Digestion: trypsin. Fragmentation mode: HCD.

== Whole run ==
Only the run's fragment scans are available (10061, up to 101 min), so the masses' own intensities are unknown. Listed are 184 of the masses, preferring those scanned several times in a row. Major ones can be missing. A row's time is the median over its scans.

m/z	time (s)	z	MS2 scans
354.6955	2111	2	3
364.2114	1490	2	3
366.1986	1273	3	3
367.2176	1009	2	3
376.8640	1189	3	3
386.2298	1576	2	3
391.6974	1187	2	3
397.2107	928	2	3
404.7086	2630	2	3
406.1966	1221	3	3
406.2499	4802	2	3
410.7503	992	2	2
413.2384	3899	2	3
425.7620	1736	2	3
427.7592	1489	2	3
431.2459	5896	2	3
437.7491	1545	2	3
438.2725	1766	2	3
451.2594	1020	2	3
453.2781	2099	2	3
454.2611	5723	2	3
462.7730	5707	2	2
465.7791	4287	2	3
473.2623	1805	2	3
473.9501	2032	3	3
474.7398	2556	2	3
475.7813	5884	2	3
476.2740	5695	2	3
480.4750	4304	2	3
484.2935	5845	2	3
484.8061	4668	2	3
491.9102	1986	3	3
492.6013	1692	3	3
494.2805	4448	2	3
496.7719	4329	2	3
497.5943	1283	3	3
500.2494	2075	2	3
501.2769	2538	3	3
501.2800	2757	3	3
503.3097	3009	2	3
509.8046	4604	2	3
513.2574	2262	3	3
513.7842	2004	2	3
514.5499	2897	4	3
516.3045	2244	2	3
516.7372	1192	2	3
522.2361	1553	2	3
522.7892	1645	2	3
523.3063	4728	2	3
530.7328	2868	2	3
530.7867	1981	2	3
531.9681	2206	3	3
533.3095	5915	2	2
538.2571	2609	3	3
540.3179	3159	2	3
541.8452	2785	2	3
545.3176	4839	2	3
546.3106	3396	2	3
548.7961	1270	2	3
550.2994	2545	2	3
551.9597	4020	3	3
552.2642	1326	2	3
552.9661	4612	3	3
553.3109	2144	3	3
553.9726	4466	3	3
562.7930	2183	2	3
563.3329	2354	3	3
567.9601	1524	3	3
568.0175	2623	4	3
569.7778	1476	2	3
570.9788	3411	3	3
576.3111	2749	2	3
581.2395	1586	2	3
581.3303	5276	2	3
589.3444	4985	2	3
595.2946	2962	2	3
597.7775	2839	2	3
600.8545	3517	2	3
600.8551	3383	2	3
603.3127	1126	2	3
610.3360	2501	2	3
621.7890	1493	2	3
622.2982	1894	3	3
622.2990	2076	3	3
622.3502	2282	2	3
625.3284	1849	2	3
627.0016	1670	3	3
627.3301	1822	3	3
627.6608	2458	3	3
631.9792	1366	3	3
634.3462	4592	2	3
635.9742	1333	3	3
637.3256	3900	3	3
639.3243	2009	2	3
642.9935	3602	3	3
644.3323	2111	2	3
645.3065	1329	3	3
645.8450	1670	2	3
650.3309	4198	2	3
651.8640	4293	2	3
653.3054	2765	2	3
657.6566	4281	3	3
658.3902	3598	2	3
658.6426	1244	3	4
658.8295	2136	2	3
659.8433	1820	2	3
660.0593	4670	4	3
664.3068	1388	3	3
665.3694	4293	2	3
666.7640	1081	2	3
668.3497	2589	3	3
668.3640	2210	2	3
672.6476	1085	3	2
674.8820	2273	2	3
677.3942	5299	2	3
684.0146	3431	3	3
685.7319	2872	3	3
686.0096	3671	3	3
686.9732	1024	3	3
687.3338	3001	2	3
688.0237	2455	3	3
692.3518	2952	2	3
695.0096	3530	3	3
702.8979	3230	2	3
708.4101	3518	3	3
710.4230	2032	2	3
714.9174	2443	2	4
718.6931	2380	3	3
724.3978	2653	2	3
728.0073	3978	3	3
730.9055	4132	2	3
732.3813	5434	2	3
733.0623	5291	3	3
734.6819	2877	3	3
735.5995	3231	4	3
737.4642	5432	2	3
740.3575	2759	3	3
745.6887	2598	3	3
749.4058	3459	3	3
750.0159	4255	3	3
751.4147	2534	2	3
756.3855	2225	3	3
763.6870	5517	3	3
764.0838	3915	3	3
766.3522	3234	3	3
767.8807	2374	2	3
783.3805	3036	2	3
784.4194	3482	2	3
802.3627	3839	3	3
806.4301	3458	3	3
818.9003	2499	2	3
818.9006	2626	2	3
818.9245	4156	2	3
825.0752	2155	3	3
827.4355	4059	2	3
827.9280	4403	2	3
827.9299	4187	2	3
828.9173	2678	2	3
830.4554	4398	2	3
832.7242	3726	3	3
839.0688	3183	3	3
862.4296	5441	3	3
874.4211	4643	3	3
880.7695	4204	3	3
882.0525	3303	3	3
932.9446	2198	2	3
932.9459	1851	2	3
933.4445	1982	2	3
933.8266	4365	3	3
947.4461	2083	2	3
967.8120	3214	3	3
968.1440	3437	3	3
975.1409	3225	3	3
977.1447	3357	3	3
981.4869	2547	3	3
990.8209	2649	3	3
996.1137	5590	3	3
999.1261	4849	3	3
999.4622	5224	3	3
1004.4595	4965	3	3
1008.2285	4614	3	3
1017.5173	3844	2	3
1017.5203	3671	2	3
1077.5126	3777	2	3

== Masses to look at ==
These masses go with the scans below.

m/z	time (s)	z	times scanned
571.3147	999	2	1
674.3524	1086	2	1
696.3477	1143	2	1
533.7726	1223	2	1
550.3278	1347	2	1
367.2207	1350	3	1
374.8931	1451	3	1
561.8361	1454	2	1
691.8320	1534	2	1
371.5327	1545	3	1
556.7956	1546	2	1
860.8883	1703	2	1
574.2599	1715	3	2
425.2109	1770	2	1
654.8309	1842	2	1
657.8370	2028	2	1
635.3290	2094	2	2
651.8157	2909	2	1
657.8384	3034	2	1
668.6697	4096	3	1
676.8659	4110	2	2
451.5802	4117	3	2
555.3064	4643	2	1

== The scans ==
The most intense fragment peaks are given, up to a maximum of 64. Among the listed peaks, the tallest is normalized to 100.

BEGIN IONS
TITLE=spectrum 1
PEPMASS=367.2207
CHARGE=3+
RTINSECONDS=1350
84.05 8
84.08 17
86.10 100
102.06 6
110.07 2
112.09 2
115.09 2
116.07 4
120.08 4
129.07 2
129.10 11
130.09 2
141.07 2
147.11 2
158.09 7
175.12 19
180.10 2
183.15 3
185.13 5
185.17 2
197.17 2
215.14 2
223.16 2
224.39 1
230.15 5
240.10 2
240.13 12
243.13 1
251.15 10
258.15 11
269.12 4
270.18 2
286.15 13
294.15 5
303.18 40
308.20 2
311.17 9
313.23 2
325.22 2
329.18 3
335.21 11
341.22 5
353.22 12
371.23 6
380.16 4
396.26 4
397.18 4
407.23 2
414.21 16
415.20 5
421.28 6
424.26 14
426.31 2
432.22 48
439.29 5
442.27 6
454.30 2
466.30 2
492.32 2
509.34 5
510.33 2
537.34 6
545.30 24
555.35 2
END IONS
ID: EKIALLEQR
Match confidence: 50%
Also possible: EKLALLEQR [50%]
The sequence fits with Ile and with Leu.
Fragment ions, assuming the first:
ion	m/z
y1 +R	175.12
y2 +Q	303.18
y3 +E	432.22
y4 +L	545.30
b2 +EK	258.15
b3 +I	371.23
b4 +A	442.27
b5 +L	555.35
y1-17	158.09
y2-17	286.15
y3-18	414.21
b2-18	240.13
b3-18	353.22
b4-18	424.26
b5-18	537.34
a1	102.06
a2	230.15
int. IA	185.13
int. LE-28	215.14
int. LE	243.13
int. KIA	313.23
int. KIAL	426.31
immonium E-18	84.05
immonium K-17	84.08
immonium L/I	86.10
immonium R-17	112.09

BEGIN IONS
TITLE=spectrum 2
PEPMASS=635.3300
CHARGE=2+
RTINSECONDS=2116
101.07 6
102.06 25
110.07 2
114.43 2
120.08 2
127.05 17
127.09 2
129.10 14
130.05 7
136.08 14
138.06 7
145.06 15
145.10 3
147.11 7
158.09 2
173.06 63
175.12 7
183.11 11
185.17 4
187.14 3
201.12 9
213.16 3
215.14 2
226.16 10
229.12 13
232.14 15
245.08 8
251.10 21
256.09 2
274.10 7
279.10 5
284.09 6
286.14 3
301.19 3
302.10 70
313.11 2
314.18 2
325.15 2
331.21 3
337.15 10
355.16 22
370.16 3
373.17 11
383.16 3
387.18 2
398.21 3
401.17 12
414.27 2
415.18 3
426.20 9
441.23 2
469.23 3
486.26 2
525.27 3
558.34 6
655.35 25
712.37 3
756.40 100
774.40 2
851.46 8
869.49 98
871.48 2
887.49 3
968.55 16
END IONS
ID: GDEVLTN(-nh3)GGLVGR
Match confidence: 75%
Also possible: something else [25%]
Fragment ions:
ion	m/z
y1 +R	175.12
y2 +G	232.14
y3 +V	331.21
y6 +GGL	558.34
y7 +N(-nh3)	655.35
y8 +T	756.40
y9 +L	869.49
y10 +V	968.55
b2 +GD	173.06
b3 +E	302.10
b4 +V	401.17
y1-17	158.09
y3-17	314.18
b3-18	284.09
b4-18	383.16
a2	145.06
a3	274.10
a4	373.17
int. VL-28	185.17
int. LT-28	187.14
int. EV-28	201.12
int. VL	213.16
int. LT	215.14
int. EV	229.12
int. DE	245.08
int. TN(-nh3)G	256.09
int. TN(-nh3)GG	313.11
int. N(-nh3)GGL	325.15
immonium E	102.06

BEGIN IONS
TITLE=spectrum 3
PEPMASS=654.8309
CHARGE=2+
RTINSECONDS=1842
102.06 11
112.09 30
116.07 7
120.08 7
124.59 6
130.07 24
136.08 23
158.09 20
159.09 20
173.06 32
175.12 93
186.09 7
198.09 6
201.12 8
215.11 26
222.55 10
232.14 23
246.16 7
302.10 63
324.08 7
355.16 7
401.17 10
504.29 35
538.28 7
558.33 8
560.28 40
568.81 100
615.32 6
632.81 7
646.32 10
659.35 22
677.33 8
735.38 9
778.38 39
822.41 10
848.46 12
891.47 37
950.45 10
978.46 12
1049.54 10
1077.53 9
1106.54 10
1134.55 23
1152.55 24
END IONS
ID: none found

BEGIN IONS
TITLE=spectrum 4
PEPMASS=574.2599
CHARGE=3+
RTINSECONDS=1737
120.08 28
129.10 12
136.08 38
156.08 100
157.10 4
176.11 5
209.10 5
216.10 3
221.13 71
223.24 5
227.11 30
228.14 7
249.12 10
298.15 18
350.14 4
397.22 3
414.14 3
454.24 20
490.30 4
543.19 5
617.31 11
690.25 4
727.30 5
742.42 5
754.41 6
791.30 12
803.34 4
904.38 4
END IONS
ID: TFEM(ox)HEIAEYGVAAH
Match confidence: 98%
Fragment ions:
ion	m/z
y1 +H	156.08
y2 +A	227.11
y3 +A	298.15
y4 +V	397.22
y5 +G	454.24
y6 +Y	617.31
b2 +TF	249.12
b6	791.30
b7 +I	904.38
y2-18	209.10
b6-64	727.30
a2	221.13
int. GV-28	129.10
int. GV	157.10
int. EM(ox)H	414.14
int. EM(ox)HE	543.19
immonium F	120.08
immonium Y	136.08

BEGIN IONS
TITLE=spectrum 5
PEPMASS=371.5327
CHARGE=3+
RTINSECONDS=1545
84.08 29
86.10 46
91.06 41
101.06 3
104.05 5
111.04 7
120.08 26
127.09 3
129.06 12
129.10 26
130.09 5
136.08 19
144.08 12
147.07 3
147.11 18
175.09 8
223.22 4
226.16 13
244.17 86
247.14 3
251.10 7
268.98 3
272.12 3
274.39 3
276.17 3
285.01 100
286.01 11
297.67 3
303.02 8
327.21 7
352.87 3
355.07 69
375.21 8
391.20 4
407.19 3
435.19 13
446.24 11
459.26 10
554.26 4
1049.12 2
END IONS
ID: FKDYIAMPK
Match confidence: 99%
Fragment ions:
ion	m/z
y1 +K	147.11
y2 +P	244.17
y3 +M	375.21
y4 +A	446.24
b2 +FK	276.17
b3 +D	391.20
b4 +Y	554.26
y1-18	129.10
y1-17	130.09
y2-18	226.16
int. KDY	407.19
immonium K-17	84.08
immonium L/I	86.10
immonium M	104.05
immonium F	120.08
immonium Y	136.08

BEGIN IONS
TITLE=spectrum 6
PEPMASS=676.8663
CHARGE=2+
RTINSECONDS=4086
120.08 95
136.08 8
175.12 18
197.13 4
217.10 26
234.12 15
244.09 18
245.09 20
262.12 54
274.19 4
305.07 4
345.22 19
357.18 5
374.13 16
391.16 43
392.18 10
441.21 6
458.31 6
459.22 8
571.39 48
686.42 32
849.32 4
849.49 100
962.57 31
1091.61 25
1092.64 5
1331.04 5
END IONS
ID: FNEIYDLLAVR
Match confidence: 99%
Fragment ions:
ion	m/z
y1 +R	175.12
y2 +V	274.19
y3 +A	345.22
y4 +L	458.31
y5 +L	571.39
y6 +D	686.42
y7 +Y	849.49
y8 +I	962.57
y9 +E	1091.61
b2 +FN	262.12
b3 +E	391.16
b2-17	245.09
b3-17	374.13
a2	234.12
int. NE	244.09
int. NEI	357.18
int. IYD	392.18
immonium F	120.08
immonium Y	136.08

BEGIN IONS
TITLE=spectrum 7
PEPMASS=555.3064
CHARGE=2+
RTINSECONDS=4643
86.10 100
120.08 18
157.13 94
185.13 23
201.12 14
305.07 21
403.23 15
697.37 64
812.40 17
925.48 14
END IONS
ID: ALLDFFLS(fo)R
Match confidence: 85%
Also possible: something else [15%]
Fragment ions:
ion	m/z
y3 +LS(fo)R	403.23
y5 +FF	697.37
y6 +D	812.40
y7 +L	925.48
b2 +AL	185.13
a2	157.13
immonium L/I	86.10
immonium F	120.08

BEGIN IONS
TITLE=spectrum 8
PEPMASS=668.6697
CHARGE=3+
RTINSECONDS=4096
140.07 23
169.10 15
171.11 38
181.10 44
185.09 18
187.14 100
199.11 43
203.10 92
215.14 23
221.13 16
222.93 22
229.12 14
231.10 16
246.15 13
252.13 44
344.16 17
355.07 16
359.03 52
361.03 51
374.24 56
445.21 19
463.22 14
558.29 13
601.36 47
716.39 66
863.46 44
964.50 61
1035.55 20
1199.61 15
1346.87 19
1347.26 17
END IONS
ID: TEPTYTIYATFDNIGGLK
Match confidence: 90%
Fragment ions:
ion	m/z
y4	374.24
y6 +NI	601.36
y7 +D	716.39
y8 +F	863.46
y9 +T	964.50
y10 +A	1035.55
b2 +TE	231.10
a2	203.10

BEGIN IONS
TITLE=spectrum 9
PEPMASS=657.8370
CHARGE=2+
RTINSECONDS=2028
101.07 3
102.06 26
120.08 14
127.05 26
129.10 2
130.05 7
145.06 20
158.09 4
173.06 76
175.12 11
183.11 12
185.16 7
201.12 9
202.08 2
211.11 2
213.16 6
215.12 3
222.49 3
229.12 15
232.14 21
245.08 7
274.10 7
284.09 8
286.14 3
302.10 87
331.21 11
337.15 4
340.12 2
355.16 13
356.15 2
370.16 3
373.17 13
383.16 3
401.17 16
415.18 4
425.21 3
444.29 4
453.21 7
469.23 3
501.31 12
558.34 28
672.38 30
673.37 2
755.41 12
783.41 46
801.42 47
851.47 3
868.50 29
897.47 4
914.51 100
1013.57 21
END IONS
ID: GDEVLT(fo)NGGLVGR
Match confidence: 90%
Fragment ions:
ion	m/z
y1 +R	175.12
y2 +G	232.14
y3 +V	331.21
y4 +L	444.29
y5 +G	501.31
y6 +G	558.34
y7 +N	672.38
y8 +T(fo)	801.42
y9 +L	914.51
y10 +V	1013.57
b2 +GD	173.06
b3 +E	302.10
b4 +V	401.17
y1-17	158.09
y2-17	215.12
y8-18	783.41
y9-17	897.47
b3-18	284.09
b4-18	383.16
a2	145.06
a3	274.10
a4	373.17
int. VL-28	185.16
int. EV-28	201.12
int. EV-18	211.11
int. VL	213.16
int. EV	229.12
int. DE	245.08
immonium E	102.06

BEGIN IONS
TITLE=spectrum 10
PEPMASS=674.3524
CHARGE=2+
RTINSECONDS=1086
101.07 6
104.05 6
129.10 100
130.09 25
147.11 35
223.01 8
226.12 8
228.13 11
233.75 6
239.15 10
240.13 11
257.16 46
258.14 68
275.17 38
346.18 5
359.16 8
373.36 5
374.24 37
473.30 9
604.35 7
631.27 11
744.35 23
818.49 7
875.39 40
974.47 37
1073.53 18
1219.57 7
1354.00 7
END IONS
ID: KDDGNTIMVVQK
Match confidence: 99%
Fragment ions:
ion	m/z
y1 +K	147.11
y2 +Q	275.17
y3 +V	374.24
y4 +V	473.30
y5 +M	604.35
y7 +TI	818.49
b3 +KDD	359.16
b6 +GNT	631.27
b7 +I	744.35
b8 +M	875.39
b9 +V	974.47
b10 +V	1073.53
y1-18	129.10
y1-17	130.09
y2-18	257.16
y2-17	258.14
b2-18	226.12
int. VQ	228.13
int. TIM	346.18
immonium Q	101.07
immonium M	104.05

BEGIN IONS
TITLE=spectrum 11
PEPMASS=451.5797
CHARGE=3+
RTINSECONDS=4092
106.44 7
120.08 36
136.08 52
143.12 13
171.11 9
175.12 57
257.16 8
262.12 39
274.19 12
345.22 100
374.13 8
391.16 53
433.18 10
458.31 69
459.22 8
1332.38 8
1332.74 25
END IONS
Same neutral mass as scan 6, in a different charge state and at about the same time. Shared peaks include scan 6's b2, b3, y1, y2, y3 and y4.
ID: FNEIYDLLAVR
Match confidence: 99%
Fragment ions:
ion	m/z
y1 +R	175.12
y2 +V	274.19
y3 +A	345.22
y4 +L	458.31
b2 +FN	262.12
b3 +E	391.16
y2-17	257.16
b3-17	374.13
int. AV-28	143.12
int. AV	171.11
immonium F	120.08
immonium Y	136.08

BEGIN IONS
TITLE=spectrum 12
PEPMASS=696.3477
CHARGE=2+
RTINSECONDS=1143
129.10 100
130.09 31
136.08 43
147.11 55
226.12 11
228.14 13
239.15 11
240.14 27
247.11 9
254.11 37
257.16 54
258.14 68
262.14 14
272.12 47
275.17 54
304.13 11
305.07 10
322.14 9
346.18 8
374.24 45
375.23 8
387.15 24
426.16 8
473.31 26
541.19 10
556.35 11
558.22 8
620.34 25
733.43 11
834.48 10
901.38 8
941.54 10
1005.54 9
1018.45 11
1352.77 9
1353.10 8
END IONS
Against scan 10, the neutral mass is about 43.99 Da heavier. The peaks in common include that scan's y1, y2, y3 and y4. Shifted by that mass: that scan's b9 to 1018.45.
ID: (fo)-KDDGNTIM(ox)VVQK
Match confidence: 90%
Fragment ions:
ion	m/z
y1 +K	147.11
y2 +Q	275.17
y3 +V	374.24
y4 +V	473.31
y5 +M(ox)	620.34
y6 +I	733.43
y7 +T	834.48
y9 +GN	1005.54
b2 +(fo)-KD	272.12
b3 +D	387.15
b5 +GN	558.22
b9	1018.45
y1-17	130.09
y2-18	257.16
y2-17	258.14
y5-64	556.35
y9-64	941.54
b2-18	254.11
b4-18	426.16
b5-17	541.19
b8-18	901.38
a1	129.10
int. VQ	228.14
int. M(ox)V	247.11
int. M(ox)VV	346.18

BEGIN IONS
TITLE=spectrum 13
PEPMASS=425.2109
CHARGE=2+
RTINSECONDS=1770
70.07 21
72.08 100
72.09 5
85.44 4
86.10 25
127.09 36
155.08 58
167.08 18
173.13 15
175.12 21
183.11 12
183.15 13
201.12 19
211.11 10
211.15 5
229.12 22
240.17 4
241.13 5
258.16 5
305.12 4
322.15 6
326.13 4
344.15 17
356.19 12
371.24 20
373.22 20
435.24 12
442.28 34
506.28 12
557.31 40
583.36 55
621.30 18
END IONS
ID: IDDLM(ox)AR
Match confidence: 95%
Fragment ions:
ion	m/z
y1 +R	175.12
y4 +LM(ox)A	506.28
y5 +D	621.30
b2 +ID	229.12
b3 +D	344.15
y4-64	442.28
y5-64	557.31
b2-18	211.11
b3-18	326.13
a2	201.12
immonium L/I	86.10

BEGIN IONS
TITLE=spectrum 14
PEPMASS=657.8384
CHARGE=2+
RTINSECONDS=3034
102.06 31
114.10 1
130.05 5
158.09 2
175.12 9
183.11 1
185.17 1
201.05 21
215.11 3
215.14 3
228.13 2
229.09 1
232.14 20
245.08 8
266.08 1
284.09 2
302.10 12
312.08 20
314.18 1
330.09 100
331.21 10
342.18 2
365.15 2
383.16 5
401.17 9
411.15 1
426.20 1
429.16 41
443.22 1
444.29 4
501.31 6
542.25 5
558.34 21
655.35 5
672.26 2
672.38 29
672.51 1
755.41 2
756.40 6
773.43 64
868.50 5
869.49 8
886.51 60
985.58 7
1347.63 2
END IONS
Same precursor as scan 9, but 17 min later. A modification may sit on another residue here, which would move the fragments between the two sites. Shared peaks include scan 9's y1, y2, y3, y4, y5, y6 and y7.
ID: (fo)-GDEVLTNGGLVGR
Match confidence: 85%
Also possible: something else [15%]
Fragment ions:
ion	m/z
y1 +R	175.12
y2 +G	232.14
y3 +V	331.21
y4 +L	444.29
y5 +G	501.31
y6 +G	558.34
y7 +N	672.38
y8 +T	773.43
y9 +L	886.51
y10 +V	985.58
b2 +(fo)-GD	201.05
b3 +E	330.09
b4 +V	429.16
b5 +L	542.25
y1-17	158.09
y2-17	215.11
y3-17	314.18
y7-17	655.35
y8-18	755.41
y8-17	756.40
y9-18	868.50
y9-17	869.49
b3-18	312.08
b4-18	411.15
a3	302.10
a4	401.17
int. LT	215.14
int. GGL	228.13
int. NGG	229.09
int. DE	245.08
int. NGGL	342.18
immonium E	102.06

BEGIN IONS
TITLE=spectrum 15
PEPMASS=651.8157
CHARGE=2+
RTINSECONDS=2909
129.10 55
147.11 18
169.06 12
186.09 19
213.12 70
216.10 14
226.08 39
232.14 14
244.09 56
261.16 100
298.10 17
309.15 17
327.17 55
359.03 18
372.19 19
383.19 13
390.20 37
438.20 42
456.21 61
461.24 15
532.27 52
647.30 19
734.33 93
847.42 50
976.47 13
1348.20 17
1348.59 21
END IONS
ID: (fo)-LANELTDAADNK
Match confidence: 90%
Fragment ions:
ion	m/z
y1 +K	147.11
y2 +N	261.16
y7	734.33
y8 +L	847.42
b2 +(fo)-LA	213.12
b3 +N	327.17
b4 +E	456.21
y1-18	129.10
b3-18	309.15
b4-18	438.20
int. AN	186.09
int. NE-28	216.10
int. NE-18	226.08
int. NE	244.09

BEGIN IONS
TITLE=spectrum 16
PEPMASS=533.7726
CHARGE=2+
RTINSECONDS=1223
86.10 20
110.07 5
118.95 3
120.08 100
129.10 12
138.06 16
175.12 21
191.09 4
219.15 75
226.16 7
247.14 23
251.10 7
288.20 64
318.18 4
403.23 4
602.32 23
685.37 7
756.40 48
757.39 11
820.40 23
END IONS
ID: FVAM(ox)AQDIR
Match confidence: 99%
Fragment ions:
ion	m/z
y1 +R	175.12
y2 +I	288.20
y3 +D	403.23
y5 +AQ	602.32
y7 +AM(ox)	820.40
b2 +FV	247.14
b3 +A	318.18
y6-64	685.37
y7-64	756.40
a2	219.15
immonium L/I	86.10
immonium F	120.08

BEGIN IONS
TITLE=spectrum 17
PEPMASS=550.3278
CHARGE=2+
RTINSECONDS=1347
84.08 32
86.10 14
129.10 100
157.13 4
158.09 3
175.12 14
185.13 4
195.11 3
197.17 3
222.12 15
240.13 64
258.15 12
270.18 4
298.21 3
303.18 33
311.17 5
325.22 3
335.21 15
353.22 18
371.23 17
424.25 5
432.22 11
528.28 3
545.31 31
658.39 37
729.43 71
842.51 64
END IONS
ID: EKIALLEQR
Match confidence: 50%
Also possible: EKLALLEQR [50%]
The sequence fits with Ile and with Leu.
Fragment ions, assuming the first:
ion	m/z
y1 +R	175.12
y2 +Q	303.18
y3 +E	432.22
y4 +L	545.31
y5 +L	658.39
y6 +A	729.43
y7 +I	842.51
b2 +EK	258.15
b3 +I	371.23
y1-17	158.09
y4-17	528.28
b2-18	240.13
b3-18	353.22
b4-18	424.25
int. IA-28	157.13
int. IA	185.13
int. IAL	298.21
immonium K-17	84.08
immonium L/I	86.10

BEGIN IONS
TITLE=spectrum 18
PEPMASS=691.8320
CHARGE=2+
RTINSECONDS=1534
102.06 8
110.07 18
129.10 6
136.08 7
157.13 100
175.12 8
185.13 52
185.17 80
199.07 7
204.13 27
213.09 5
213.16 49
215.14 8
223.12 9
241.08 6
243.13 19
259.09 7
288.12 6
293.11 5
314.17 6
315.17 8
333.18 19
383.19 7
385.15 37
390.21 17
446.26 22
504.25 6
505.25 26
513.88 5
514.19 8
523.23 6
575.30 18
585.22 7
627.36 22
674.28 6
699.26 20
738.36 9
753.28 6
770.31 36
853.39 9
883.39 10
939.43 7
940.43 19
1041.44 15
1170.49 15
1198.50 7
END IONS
ID: VLESAIANAEHND
Match confidence: 99%
Fragment ions:
ion	m/z
y3 +HND	385.15
y4 +E	514.19
y5 +A	585.22
y6 +N	699.26
y7 +A	770.31
y8 +I	883.39
y10 +SA	1041.44
y11 +E	1170.49
b2 +VL	213.16
y7-17	753.28
a2	185.17
int. ESA	288.12
immonium E	102.06
immonium H	110.07

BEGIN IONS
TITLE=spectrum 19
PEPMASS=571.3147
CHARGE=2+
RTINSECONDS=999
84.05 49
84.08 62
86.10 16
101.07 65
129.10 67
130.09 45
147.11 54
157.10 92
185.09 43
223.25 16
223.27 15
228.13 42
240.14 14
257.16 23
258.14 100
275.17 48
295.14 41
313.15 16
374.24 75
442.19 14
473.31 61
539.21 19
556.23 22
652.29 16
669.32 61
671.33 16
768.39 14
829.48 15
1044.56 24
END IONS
ID: PSQENIVVQK
Match confidence: 99%
Fragment ions:
ion	m/z
y1 +K	147.11
y2 +Q	275.17
y3 +V	374.24
y4 +V	473.31
y7 +ENI	829.48
y9 +SQ	1044.56
b2 +PS	185.09
b3 +Q	313.15
b4 +E	442.19
b5 +N	556.23
b6 +I	669.32
b7 +V	768.39
y1-18	129.10
y1-17	130.09
y2-18	257.16
y2-17	258.14
b3-18	295.14
b5-17	539.21
b6-17	652.29
a2	157.10
int. NI	228.13
immonium E-18	84.05
immonium K-17	84.08
immonium L/I	86.10
immonium Q	101.07

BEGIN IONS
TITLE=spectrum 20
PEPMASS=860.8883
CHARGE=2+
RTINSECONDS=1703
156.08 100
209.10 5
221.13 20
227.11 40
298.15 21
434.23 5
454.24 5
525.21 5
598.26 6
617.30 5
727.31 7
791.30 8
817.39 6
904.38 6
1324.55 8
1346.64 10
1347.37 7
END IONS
Same neutral mass as scan 4, at another charge. Shared peaks include that scan's b6, b7, y1, y2, y3, y5 and y6.
ID: TFEM(ox)HEIAEYGVAAH
Match confidence: 99%
Fragment ions:
ion	m/z
y1 +H	156.08
y2 +A	227.11
y3 +A	298.15
y5 +GV	454.24
y6 +Y	617.30
y8 +AE	817.39
b4	525.21
b6 +HE	791.30
b7 +I	904.38
b11	1324.55
y2-18	209.10
b6-64	727.31
a2	221.13

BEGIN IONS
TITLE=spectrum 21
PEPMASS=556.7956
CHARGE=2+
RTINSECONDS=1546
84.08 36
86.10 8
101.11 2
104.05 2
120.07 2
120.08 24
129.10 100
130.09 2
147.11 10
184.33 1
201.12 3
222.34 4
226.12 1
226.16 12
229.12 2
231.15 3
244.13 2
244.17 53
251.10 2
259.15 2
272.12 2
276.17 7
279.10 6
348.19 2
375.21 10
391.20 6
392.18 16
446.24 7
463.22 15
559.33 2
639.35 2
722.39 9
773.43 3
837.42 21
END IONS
The same neutral mass as scan 5, at another charge and at about the same time. Recurring here: scan 5's b2, b3, y1, y2, y3 and y4.
ID: FKDYIAMPK
Match confidence: 99%
Fragment ions:
ion	m/z
y1 +K	147.11
y2 +P	244.17
y3 +M	375.21
y4 +A	446.24
y5 +I	559.33
y6 +Y	722.39
y7 +D	837.42
b2 +FK	276.17
b3 +D	391.20
y1-18	129.10
y1-17	130.09
y2-18	226.16
b2-17	259.15
int. DY-28	251.10
int. DY	279.10
int. YIA	348.19
int. DYI	392.18
int. DYIA	463.22
immonium K-17	84.08
immonium L/I	86.10
immonium K	101.11
immonium M	104.05
immonium F	120.08

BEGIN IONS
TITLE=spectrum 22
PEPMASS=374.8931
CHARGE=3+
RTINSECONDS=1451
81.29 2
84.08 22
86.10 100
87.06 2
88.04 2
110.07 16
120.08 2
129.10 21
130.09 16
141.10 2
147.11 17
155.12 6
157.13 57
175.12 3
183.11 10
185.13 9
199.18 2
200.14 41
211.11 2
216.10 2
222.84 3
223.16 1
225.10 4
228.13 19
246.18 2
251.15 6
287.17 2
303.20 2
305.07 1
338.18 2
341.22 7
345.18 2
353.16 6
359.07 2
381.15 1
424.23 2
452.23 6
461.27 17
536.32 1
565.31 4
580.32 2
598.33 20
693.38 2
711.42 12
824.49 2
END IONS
ID: ALNLLHSAGVK
Match confidence: 99%
Fragment ions:
ion	m/z
y1 +K	147.11
y2 +V	246.18
y3 +G	303.20
y5 +SA	461.27
y6 +H	598.33
y7 +L	711.42
b2 +AL	185.13
y1-18	129.10
y1-17	130.09
y6-18	580.32
a2	157.13
int. LN-28	200.14
int. SAG	216.10
int. LH-28	223.16
int. HS	225.10
int. LN	228.13
int. LH	251.15
int. LHS	338.18
int. LNL	341.22
int. HSAG	353.16
immonium K-17	84.08
immonium L/I	86.10
immonium N	87.06
immonium H	110.07

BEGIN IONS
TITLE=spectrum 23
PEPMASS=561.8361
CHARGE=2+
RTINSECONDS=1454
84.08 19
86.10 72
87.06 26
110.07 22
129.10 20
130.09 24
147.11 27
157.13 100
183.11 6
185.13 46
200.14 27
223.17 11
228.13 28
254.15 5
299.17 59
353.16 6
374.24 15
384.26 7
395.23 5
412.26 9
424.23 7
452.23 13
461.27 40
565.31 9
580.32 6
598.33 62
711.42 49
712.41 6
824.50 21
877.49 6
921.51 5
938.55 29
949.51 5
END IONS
Same neutral mass as scan 22, in a different charge state and at about the same time. The peaks in common include that scan's b2, y1, y5, y6 and y7.
ID: ALNLLHSAGVK
Match confidence: 99%
Fragment ions:
ion	m/z
y1 +K	147.11
y4 +AGV	374.24
y5 +S	461.27
y6 +H	598.33
y7 +L	711.42
y8 +L	824.50
y9 +N	938.55
b2 +AL	185.13
b3 +N	299.17
b4 +L	412.26
b9	877.49
y1-18	129.10
y1-17	130.09
y6-18	580.32
y9-17	921.51
b4-17	395.23
a2	157.13
a4	384.26
int. LN-28	200.14
int. LN	228.13
int. HSAG	353.16
immonium K-17	84.08
immonium L/I	86.10
immonium N	87.06
immonium H	110.07

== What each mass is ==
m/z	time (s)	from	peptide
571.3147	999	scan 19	PSQENIVVQK
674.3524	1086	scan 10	KDDGNTIMVVQK
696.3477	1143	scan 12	(fo)-KDDGNTIM(ox)VVQK
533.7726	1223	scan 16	FVAM(ox)AQDIR
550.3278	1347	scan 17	EKIALLEQR (I or L uncertain)
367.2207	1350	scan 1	EKIALLEQR (I or L uncertain)
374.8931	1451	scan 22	ALNLLHSAGVK
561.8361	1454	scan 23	ALNLLHSAGVK
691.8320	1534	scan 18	VLESAIANAEHND
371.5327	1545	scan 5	FKDYIAMPK
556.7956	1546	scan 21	FKDYIAMPK
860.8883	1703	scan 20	TFEM(ox)HEIAEYGVAAH
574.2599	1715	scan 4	TFEM(ox)HEIAEYGVAAH
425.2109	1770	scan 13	IDDLM(ox)AR
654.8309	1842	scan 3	unlabelled
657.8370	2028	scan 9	GDEVLT(fo)NGGLVGR
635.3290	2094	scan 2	GDEVLTN(-nh3)GGLVGR (uncertain)
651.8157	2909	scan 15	(fo)-LANELTDAADNK
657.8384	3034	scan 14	(fo)-GDEVLTNGGLVGR
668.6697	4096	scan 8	TEPTYTIYATFDNIGGLK
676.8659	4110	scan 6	FNEIYDLLAVR
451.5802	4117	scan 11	FNEIYDLLAVR
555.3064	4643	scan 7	ALLDFFLS(fo)R